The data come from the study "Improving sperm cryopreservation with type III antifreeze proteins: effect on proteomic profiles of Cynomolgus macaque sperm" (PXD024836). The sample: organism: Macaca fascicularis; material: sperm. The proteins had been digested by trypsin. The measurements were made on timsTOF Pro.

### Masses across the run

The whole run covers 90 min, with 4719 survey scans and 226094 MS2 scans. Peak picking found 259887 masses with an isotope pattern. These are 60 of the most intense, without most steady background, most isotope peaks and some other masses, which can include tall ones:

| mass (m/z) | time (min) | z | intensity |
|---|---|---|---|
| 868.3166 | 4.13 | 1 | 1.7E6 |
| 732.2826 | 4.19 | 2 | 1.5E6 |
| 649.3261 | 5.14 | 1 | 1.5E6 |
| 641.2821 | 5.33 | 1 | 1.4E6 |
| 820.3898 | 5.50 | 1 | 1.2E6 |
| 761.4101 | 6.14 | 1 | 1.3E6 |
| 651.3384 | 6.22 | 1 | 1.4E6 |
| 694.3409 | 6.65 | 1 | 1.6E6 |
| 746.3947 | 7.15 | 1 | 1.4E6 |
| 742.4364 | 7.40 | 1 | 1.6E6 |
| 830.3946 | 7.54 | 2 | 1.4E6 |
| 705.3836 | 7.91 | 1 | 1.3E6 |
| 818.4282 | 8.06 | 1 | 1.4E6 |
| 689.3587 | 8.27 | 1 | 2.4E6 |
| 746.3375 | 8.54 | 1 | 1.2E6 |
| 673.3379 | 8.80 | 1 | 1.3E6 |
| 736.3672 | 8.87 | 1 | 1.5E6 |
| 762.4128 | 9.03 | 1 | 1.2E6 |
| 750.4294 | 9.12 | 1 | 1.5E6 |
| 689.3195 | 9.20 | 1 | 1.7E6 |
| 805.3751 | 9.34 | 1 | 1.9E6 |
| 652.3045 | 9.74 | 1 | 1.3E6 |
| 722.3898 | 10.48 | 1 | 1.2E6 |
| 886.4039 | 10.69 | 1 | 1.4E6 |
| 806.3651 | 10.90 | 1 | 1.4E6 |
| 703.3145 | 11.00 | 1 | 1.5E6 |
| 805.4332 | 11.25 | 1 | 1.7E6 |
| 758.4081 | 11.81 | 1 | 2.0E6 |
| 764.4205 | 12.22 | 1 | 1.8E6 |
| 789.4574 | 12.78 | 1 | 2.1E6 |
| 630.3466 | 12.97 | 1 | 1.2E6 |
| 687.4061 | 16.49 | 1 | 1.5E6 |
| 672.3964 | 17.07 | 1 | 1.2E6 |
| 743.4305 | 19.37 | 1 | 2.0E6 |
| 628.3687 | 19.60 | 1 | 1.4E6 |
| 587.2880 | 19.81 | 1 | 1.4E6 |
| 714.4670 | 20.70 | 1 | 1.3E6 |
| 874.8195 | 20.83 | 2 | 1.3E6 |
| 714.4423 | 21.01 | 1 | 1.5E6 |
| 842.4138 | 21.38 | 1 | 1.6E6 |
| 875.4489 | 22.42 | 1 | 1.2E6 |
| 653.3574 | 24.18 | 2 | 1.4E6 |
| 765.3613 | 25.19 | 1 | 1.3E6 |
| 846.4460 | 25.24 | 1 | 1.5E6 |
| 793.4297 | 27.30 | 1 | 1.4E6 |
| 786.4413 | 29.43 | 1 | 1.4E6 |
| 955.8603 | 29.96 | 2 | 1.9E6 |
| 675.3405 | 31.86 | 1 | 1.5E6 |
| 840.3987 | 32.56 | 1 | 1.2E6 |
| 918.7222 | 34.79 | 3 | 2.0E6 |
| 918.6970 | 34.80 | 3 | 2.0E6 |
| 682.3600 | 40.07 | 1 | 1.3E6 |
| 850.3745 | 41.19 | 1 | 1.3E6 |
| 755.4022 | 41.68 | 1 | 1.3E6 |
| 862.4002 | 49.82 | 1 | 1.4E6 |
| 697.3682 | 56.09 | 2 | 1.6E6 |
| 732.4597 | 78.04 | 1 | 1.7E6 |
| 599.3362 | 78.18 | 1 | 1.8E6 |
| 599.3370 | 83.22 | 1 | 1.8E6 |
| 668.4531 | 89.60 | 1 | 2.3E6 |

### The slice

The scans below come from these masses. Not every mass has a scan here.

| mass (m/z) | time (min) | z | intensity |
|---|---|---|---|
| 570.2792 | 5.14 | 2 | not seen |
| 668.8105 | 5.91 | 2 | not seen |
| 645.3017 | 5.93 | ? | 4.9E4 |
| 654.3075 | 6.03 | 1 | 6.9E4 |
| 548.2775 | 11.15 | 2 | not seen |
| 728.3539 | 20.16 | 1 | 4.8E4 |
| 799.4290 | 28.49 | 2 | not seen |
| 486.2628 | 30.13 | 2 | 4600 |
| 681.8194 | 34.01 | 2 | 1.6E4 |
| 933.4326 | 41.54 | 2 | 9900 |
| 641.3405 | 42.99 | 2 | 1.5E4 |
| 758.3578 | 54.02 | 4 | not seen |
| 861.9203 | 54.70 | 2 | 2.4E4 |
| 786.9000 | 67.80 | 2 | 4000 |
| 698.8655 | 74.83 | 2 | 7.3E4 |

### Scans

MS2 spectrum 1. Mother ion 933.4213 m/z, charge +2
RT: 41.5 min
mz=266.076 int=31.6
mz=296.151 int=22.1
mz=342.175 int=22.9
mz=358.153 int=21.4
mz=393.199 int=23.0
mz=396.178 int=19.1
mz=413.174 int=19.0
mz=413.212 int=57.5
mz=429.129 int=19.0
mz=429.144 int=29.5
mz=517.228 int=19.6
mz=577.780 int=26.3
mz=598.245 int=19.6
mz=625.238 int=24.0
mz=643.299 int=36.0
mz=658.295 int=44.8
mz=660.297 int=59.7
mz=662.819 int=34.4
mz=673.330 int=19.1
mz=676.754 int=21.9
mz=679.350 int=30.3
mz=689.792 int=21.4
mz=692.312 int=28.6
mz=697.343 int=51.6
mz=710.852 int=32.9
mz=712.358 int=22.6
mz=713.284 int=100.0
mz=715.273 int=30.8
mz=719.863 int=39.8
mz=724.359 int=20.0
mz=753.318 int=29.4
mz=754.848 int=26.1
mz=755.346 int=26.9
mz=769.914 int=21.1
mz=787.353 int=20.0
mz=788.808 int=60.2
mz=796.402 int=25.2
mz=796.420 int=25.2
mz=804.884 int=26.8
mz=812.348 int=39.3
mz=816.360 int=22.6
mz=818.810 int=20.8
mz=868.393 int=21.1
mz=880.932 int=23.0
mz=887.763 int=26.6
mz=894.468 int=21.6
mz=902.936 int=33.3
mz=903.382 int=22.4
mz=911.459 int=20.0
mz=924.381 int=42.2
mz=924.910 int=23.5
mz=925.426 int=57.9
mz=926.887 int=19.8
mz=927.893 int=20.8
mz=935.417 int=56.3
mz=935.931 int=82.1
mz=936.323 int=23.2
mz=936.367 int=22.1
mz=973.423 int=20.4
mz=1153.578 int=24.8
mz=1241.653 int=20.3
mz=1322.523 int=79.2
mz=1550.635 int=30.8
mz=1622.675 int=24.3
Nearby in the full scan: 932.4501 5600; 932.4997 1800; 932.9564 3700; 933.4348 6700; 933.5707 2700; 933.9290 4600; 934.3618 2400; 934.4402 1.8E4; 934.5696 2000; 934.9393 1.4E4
Ions assigned:
266.08  y2
429.14  y3
713.28  y6
812.35  y7
925.43  y8
754.85  y13 2+
358.15  b3
697.34  b6
1153.58  b10
662.82  b12 2+
679.35  b6-H2O
924.38  b8-NH3
710.85  b13-NH3 2+
924.91  precursor-NH3 2+
755.35  y13 2+ iso1
Suggested sequence: EEVPNKDELVGNLYSC(cam)
How sure: 0.75
Alternatives: other, probability 0.25

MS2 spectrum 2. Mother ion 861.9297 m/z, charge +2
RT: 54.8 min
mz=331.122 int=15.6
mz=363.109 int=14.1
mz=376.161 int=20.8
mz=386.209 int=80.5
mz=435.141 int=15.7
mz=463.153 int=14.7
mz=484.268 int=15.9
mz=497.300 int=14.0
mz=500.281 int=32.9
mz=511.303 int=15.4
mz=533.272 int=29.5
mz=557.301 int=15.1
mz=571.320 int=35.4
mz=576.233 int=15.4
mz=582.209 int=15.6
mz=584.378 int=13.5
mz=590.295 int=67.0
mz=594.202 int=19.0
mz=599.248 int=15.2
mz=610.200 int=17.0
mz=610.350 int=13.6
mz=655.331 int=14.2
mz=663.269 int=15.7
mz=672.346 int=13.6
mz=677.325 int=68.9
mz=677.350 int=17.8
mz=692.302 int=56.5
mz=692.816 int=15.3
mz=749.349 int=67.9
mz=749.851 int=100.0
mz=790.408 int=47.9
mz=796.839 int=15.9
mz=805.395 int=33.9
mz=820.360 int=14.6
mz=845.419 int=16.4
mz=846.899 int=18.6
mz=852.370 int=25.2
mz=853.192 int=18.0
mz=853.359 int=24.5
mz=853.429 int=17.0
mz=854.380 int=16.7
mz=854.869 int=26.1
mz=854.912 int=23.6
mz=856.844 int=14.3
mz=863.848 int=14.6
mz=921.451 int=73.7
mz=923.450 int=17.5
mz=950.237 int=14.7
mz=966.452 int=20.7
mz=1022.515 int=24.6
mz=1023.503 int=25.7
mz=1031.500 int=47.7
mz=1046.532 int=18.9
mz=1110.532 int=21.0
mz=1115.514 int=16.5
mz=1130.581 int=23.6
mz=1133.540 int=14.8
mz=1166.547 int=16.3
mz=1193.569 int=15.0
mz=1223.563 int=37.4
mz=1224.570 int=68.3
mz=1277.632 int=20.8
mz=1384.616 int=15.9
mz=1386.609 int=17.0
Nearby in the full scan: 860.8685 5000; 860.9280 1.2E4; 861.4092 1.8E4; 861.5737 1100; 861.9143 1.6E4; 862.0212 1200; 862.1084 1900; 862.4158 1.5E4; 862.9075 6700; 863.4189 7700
Ions assigned:
386.21  y3
533.27  y4
590.30  y5
677.33  y6
790.41  y7
921.45  y8
1166.55  y11
1223.56  y12
692.30  y13 2+
805.40  y15 2+
500.28  b4
557.30  b5
1046.53  b10
1133.54  b11
Suggested sequence: ILLC(cam)GGSTMLSGFPNR
How sure: 0.99

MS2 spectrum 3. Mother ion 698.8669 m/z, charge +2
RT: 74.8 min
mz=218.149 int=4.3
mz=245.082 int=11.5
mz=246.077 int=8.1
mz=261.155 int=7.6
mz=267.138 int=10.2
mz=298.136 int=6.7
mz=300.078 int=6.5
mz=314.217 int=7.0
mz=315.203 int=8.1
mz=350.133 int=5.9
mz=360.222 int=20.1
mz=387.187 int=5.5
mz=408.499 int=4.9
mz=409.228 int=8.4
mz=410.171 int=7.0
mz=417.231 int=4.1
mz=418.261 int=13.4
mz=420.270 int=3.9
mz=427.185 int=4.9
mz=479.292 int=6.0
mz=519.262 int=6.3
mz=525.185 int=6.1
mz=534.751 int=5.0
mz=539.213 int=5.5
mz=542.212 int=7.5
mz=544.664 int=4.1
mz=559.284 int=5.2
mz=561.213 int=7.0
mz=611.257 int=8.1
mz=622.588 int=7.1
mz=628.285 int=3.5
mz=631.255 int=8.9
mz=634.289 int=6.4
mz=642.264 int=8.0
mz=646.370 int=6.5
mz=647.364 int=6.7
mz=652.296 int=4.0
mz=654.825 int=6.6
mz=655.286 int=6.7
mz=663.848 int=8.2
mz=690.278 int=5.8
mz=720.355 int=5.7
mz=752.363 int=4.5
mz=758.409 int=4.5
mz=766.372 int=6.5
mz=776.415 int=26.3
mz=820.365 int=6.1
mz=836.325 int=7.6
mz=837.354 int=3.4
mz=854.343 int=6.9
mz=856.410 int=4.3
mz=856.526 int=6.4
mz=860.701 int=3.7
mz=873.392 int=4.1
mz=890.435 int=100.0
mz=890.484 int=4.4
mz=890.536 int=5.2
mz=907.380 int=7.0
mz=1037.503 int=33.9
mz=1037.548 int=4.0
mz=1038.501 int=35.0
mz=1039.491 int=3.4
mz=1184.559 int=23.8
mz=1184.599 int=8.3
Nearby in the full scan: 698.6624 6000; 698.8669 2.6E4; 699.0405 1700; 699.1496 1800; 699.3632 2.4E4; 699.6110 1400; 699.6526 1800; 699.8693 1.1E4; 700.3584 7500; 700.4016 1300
Ions assigned:
218.15  y2
418.26  y4
646.37  y6
890.44  y8
1037.50  y9
519.26  y9 2+
1184.60  y10
360.22  b3
1038.50  y9 iso1
Suggested sequence: VLFFDELDSIAK
How sure: 0.99

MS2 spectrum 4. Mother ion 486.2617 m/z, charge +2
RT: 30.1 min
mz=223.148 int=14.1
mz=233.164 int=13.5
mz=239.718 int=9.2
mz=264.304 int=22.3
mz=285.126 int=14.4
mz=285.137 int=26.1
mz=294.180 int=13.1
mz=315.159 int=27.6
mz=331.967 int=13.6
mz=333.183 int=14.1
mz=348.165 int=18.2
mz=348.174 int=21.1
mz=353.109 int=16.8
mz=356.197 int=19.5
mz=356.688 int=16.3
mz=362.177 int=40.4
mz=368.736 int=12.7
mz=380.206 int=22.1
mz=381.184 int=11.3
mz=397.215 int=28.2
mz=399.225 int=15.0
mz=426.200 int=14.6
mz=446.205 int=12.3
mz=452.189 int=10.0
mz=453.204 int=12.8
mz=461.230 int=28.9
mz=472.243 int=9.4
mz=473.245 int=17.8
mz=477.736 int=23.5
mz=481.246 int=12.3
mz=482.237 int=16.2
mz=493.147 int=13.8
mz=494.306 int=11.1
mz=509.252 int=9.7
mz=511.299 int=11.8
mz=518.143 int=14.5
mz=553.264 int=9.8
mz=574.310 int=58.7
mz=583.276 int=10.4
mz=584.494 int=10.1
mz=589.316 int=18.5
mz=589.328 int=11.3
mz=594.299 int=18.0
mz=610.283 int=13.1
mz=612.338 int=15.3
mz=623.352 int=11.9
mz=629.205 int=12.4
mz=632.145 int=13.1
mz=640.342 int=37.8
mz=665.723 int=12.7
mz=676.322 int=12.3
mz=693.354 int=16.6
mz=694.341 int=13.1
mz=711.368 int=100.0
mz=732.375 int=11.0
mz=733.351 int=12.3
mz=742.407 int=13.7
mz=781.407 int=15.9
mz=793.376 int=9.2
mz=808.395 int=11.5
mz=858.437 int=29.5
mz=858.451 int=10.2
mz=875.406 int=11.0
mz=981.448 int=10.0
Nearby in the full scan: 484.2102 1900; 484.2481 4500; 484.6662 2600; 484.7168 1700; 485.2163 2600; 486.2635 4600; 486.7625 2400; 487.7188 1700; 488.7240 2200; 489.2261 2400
Ions assigned:
461.23  y4
574.31  y5
711.37  y6
356.20  y6 2+
858.45  y7
511.30  b4
640.34  b5
315.16  y3-NH3
693.35  y6-H2O
694.34  y6-NH3
380.21  b3-H2O
808.40  b7-NH3
233.16  a2
Suggested sequence: LFHIEQGK
How sure: 0.99

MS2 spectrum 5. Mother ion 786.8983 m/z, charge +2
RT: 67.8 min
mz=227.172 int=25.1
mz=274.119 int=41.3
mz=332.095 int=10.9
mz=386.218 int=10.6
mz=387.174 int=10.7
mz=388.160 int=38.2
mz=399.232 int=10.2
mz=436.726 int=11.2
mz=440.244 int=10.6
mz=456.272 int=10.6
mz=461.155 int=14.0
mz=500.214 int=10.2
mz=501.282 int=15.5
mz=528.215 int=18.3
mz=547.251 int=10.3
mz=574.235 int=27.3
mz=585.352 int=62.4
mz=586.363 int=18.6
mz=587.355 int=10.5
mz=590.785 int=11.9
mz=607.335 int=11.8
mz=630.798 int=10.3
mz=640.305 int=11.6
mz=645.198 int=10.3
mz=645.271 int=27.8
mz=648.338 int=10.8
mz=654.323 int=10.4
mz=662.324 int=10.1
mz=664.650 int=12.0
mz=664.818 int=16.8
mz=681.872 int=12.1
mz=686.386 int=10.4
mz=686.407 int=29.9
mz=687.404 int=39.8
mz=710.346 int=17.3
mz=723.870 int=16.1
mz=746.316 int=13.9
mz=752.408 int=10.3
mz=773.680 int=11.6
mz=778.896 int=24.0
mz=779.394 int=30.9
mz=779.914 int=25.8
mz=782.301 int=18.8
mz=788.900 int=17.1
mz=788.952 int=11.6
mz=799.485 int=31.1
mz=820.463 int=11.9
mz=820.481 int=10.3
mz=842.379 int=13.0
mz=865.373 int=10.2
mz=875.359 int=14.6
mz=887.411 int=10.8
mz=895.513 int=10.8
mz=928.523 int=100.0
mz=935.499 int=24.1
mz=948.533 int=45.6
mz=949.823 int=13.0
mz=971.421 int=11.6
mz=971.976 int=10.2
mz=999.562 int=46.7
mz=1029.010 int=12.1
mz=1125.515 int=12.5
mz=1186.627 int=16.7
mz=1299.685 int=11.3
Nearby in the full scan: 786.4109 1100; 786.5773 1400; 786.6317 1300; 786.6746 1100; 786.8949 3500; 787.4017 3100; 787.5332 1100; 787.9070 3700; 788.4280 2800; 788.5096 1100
Ions assigned:
585.35  y5
686.41  y6
799.49  y7
928.52  y8
999.56  y9
1299.69  y11
274.12  b2
388.16  b3
574.24  b4
645.27  b5
887.41  b7
971.42  b8-NH3
461.16  internal C(cam)NW
Suggested sequence: LC(cam)NWAELTPEVLK
How sure: 0.99

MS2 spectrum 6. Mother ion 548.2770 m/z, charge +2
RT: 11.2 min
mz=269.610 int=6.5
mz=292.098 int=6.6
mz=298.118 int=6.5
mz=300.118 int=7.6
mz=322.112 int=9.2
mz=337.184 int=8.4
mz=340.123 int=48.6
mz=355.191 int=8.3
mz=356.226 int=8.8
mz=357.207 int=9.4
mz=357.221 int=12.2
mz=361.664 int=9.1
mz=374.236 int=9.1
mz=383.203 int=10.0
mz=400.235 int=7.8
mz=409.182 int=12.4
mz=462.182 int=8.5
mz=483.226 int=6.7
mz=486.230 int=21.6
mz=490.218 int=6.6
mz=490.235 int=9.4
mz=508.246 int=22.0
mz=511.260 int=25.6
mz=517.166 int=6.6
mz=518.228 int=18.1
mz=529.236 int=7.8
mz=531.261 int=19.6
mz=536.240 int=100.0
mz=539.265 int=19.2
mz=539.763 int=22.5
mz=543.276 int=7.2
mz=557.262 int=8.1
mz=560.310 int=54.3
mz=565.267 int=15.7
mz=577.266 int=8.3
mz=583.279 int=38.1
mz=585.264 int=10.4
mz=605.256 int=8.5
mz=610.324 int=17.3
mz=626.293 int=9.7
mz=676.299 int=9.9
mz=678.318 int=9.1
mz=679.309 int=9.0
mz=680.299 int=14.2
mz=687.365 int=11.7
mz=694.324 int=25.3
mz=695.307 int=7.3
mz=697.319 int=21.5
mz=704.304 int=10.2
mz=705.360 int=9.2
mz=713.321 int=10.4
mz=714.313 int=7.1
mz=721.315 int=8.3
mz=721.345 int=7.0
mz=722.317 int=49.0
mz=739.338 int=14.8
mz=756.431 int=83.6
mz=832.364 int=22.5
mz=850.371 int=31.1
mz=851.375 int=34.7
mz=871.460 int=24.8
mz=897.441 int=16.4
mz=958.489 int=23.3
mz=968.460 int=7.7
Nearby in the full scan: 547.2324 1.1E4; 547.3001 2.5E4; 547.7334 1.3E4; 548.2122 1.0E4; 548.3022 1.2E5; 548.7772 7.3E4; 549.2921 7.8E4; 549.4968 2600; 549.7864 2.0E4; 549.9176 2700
Ions assigned:
374.24  y3
560.31  y4
756.43  y6
871.46  y7
958.49  y8
340.12  b3
536.24  b5
722.32  b6
361.66  b6 2+
850.37  b7
356.23  y3-H2O
357.21  y3-NH3
322.11  b3-H2O
518.23  b5-H2O
704.30  b6-H2O
832.36  b7-H2O
508.25  a5
694.32  a6
539.27  precursor-H2O 2+
539.76  precursor-NH3 2+
300.12  internal SDP
383.20  internal PVW
511.26  internal PVWQ
610.32  internal PVWQV
Suggested sequence: HSDPVWQVK
How sure: 0.99

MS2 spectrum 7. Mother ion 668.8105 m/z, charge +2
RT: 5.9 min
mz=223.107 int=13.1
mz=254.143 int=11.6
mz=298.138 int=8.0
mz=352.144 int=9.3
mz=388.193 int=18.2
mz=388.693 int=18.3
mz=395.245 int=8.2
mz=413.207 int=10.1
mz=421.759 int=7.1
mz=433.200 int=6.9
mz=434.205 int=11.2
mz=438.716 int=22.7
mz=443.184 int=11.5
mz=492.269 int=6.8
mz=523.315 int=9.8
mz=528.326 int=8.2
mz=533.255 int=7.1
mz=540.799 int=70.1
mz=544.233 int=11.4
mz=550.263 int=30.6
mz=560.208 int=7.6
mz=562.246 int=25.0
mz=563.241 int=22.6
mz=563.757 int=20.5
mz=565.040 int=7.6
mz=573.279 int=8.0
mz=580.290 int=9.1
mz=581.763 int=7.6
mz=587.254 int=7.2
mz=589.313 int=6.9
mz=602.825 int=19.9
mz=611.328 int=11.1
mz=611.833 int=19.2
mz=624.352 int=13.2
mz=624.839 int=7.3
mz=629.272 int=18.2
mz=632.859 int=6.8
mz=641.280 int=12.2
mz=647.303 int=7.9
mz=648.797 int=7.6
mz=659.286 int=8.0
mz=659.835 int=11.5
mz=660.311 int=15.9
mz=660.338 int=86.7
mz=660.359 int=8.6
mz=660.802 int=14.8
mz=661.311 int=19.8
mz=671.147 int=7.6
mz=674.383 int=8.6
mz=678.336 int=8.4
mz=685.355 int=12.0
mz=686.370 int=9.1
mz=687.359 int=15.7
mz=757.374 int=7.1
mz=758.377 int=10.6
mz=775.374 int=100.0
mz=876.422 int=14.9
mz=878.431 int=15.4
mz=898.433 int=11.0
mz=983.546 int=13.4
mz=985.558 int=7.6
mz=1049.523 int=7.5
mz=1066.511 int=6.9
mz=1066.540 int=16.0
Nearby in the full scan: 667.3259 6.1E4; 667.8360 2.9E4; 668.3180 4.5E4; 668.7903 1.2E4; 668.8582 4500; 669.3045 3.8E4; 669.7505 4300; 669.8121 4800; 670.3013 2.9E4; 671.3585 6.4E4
Ions assigned:
413.21  y3
550.26  y4
678.34  y5
775.37  y6
388.19  y6 2+
876.42  y7
438.72  y7 2+
563.76  y9 2+
298.14  b3
562.25  b5
659.29  b6
533.26  y4-NH3
661.31  y5-NH3
757.37  y6-H2O
443.18  b4-H2O
544.23  b5-H2O
641.28  b6-H2O
587.25  b10-NH3 2+
660.31  precursor-NH3 2+
352.14  internal SYT
629.27  internal PQHHE
388.69  y6 2+ iso1
Suggested sequence: (pyro)-QVSYTPQHHEK
How sure: 0.99

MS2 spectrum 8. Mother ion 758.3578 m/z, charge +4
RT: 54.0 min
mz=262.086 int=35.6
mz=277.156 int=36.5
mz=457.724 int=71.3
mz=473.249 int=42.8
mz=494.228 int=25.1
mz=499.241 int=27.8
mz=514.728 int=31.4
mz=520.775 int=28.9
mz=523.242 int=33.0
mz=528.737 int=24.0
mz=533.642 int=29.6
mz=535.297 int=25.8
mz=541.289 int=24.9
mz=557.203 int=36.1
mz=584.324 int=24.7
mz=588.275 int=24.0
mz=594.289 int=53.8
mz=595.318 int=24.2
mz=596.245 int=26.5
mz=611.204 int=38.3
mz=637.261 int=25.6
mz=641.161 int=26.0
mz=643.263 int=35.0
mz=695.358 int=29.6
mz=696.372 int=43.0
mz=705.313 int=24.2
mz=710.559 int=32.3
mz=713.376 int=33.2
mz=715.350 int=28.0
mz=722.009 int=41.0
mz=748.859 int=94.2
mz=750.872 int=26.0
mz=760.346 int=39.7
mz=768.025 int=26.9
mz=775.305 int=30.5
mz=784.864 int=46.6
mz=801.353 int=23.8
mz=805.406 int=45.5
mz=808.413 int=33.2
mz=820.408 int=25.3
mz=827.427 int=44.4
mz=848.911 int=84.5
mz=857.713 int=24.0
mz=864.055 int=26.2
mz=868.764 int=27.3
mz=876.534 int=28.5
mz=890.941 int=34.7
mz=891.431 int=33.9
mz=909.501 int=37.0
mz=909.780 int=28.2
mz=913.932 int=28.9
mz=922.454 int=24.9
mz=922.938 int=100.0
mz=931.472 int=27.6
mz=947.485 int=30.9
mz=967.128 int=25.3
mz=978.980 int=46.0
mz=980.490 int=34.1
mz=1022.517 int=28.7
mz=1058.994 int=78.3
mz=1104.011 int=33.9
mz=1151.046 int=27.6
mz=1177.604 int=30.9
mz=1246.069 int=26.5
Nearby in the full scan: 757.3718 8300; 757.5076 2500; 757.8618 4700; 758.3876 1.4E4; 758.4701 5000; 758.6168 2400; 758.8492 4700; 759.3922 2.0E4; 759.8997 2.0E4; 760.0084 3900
Ions assigned:
909.50  y8
520.78  y9 2+
1177.60  y10
748.86  y13 2+
805.41  y14 2+
848.91  y15 2+
922.45  y16 2+
978.98  y17 2+
1058.99  y18 2+
541.29  b5
713.38  b7
827.43  b8
1022.52  y9-H2O
913.93  y16-NH3 2+
1151.05  y20-NH3 2+
595.32  b6-NH3
695.36  b7-H2O
494.23  internal QHVE
Suggested sequence: IQAIDATNSC(cam)IM(ox)SIGFDHMVGLQHVEK
How sure: 0.90

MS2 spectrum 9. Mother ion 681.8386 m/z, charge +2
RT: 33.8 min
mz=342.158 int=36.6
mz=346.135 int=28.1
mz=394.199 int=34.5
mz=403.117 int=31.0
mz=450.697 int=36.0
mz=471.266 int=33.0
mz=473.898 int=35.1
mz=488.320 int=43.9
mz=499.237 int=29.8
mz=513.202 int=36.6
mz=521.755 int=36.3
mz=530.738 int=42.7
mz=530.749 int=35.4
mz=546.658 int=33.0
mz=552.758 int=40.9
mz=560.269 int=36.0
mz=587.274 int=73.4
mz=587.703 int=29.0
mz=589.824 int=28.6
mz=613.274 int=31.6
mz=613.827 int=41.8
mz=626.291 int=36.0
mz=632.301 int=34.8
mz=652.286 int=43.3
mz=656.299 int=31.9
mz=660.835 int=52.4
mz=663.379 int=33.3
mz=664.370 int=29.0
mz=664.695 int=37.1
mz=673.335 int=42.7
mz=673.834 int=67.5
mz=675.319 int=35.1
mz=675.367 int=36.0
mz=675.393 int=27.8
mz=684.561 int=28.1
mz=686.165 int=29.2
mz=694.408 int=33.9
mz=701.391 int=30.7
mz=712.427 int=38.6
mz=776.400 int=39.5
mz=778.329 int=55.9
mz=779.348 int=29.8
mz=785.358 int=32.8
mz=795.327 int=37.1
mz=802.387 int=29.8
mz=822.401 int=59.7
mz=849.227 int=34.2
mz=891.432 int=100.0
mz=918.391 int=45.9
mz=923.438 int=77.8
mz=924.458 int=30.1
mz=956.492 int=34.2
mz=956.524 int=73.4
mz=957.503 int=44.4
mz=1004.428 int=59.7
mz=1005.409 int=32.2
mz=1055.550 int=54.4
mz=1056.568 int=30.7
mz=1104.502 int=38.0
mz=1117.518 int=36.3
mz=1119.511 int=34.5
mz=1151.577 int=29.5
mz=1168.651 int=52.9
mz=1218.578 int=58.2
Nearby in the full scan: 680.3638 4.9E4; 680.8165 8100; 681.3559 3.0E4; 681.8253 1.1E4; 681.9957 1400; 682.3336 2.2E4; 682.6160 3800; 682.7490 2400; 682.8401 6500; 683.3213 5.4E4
Ions assigned:
776.40  y7
891.43  y8
1151.58  y10
587.27  b5
802.39  b7
1004.43  b9
1117.52  b10
785.36  b7-NH3
673.34  precursor-NH3 2+
673.83  precursor-NH3 2+ iso1
Suggested sequence: QT(-h2o)FIDNTDSIVK
How sure: 0.85
Alternatives: other, probability 0.15

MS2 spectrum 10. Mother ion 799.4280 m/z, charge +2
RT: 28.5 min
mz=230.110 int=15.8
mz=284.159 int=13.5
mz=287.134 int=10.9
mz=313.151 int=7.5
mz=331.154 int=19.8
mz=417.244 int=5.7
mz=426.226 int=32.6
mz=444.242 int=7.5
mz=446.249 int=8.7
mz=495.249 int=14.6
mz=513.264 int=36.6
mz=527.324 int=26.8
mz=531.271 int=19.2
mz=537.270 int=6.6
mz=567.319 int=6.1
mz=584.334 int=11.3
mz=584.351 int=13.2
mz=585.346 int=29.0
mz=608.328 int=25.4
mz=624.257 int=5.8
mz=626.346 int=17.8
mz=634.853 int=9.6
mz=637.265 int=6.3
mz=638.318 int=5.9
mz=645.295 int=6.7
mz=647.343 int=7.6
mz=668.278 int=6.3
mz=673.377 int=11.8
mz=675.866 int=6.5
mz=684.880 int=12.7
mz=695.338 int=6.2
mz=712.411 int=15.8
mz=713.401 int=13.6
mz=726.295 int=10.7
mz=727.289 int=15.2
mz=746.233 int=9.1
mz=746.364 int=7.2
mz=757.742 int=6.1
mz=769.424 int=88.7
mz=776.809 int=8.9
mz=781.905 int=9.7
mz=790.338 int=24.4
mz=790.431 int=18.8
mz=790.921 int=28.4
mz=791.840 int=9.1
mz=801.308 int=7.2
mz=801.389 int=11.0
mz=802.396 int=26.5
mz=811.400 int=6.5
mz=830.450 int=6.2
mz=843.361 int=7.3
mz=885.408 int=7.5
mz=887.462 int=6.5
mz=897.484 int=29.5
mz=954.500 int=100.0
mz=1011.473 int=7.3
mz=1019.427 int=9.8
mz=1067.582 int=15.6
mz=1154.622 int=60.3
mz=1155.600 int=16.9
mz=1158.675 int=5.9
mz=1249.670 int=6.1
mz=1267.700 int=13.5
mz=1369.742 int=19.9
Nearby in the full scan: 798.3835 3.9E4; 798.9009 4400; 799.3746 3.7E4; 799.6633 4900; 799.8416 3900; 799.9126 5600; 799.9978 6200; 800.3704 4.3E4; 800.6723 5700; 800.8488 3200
Ions assigned:
527.32  y5
584.35  y6
712.41  y7
769.42  y8
897.48  y9
954.50  y10
1067.58  y11
1154.62  y12
1267.70  y13
684.88  y14 2+
230.11  b2
331.15  b3
444.24  b4
531.27  b5
567.32  y6-NH3
1249.67  y13-H2O
675.87  y14-H2O 2+
313.15  b3-H2O
426.23  b4-H2O
513.26  b5-H2O
626.35  b6-H2O
790.43  precursor-H2O 2+
790.92  precursor-NH3 2+
Suggested sequence: TQTISLGQGQGPIAAR
How sure: 0.99

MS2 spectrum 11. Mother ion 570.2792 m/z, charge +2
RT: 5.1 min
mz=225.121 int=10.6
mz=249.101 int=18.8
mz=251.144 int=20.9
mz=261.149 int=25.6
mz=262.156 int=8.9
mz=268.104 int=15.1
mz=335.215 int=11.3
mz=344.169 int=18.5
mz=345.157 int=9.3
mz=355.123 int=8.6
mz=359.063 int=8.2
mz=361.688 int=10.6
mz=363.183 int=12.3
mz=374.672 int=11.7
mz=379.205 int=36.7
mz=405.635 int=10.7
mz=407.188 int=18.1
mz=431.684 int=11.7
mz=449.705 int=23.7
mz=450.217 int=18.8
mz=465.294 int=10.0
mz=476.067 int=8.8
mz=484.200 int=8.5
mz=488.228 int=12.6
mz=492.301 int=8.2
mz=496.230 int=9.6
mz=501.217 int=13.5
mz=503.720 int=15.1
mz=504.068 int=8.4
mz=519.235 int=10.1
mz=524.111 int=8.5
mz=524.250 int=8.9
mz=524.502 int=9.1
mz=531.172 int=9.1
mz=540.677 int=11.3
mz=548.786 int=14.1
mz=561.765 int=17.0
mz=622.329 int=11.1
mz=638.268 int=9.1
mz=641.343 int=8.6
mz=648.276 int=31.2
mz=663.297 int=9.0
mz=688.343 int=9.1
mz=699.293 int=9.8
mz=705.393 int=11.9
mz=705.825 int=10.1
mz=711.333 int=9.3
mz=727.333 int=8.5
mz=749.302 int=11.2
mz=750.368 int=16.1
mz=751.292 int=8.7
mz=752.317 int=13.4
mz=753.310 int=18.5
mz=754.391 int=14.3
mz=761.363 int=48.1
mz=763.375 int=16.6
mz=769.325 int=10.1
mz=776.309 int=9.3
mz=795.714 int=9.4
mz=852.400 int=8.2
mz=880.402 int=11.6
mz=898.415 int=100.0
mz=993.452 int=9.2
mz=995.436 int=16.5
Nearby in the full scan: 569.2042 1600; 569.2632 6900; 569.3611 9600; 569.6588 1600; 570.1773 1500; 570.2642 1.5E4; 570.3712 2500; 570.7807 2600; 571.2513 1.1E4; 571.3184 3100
Ions assigned:
519.24  y4
648.28  y5
761.36  y6
898.42  y7
379.21  b3
750.37  b6
993.45  b8
880.40  y7-H2O
225.12  b2-NH3
488.23  b8-H2O 2+
561.77  precursor-NH3 2+
501.22  internal LEEE
Suggested sequence: LQHLEEENK
How sure: 0.99

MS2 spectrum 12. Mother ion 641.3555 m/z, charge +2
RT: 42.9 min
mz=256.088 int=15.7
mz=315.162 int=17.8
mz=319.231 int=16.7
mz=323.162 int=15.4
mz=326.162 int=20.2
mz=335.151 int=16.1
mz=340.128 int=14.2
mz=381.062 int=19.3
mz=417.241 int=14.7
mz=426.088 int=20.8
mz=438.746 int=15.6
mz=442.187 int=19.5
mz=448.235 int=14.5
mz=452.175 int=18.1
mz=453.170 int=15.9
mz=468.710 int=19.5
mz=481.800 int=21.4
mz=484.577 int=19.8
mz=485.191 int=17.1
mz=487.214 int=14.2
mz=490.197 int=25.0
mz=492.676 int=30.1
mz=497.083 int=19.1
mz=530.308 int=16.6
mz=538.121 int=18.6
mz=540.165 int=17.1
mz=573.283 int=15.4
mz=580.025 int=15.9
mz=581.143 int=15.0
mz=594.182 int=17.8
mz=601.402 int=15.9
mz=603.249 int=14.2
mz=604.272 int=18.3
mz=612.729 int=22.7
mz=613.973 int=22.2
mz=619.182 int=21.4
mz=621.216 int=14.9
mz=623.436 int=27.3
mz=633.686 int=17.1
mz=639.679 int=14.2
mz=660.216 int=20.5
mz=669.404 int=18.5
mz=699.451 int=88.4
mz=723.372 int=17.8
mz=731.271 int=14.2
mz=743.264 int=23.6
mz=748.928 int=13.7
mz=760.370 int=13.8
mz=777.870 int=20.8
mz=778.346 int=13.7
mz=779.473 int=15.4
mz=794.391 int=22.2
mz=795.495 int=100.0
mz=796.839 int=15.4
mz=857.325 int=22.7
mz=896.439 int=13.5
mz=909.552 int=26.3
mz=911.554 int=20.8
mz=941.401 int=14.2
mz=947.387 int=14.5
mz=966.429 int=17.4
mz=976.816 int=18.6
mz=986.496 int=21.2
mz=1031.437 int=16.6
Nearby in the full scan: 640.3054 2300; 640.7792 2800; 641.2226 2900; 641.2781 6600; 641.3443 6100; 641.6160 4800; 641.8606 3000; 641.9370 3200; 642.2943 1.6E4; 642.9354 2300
Ions assigned:
601.40  y5
795.50  y7
909.55  y8
487.21  b5
794.39  b8
Suggested sequence: VGSENPPLTVIR
How sure: 0.60
Alternatives: other, probability 0.40

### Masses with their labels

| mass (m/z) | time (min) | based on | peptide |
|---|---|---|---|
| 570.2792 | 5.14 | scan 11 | LQHLEEENK |
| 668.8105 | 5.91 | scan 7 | (pyro)-QVSYTPQHHEK |
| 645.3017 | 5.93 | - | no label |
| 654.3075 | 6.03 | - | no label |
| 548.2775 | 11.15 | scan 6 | HSDPVWQVK |
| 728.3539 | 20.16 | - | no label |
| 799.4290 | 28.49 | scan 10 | TQTISLGQGQGPIAAR |
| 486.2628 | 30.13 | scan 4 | LFHIEQGK |
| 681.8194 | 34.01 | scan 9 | QT(-h2o)FIDNTDSIVK |
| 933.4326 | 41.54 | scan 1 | EEVPNKDELVGNLYSC(cam) (uncertain) |
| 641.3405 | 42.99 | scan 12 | VGSENPPLTVIR (uncertain) |
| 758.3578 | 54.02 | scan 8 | IQAIDATNSC(cam)IM(ox)SIGFDHMVGLQHVEK |
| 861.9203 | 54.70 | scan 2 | ILLC(cam)GGSTMLSGFPNR |
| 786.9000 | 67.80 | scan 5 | LC(cam)NWAELTPEVLK |
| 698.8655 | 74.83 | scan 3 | VLFFDELDSIAK |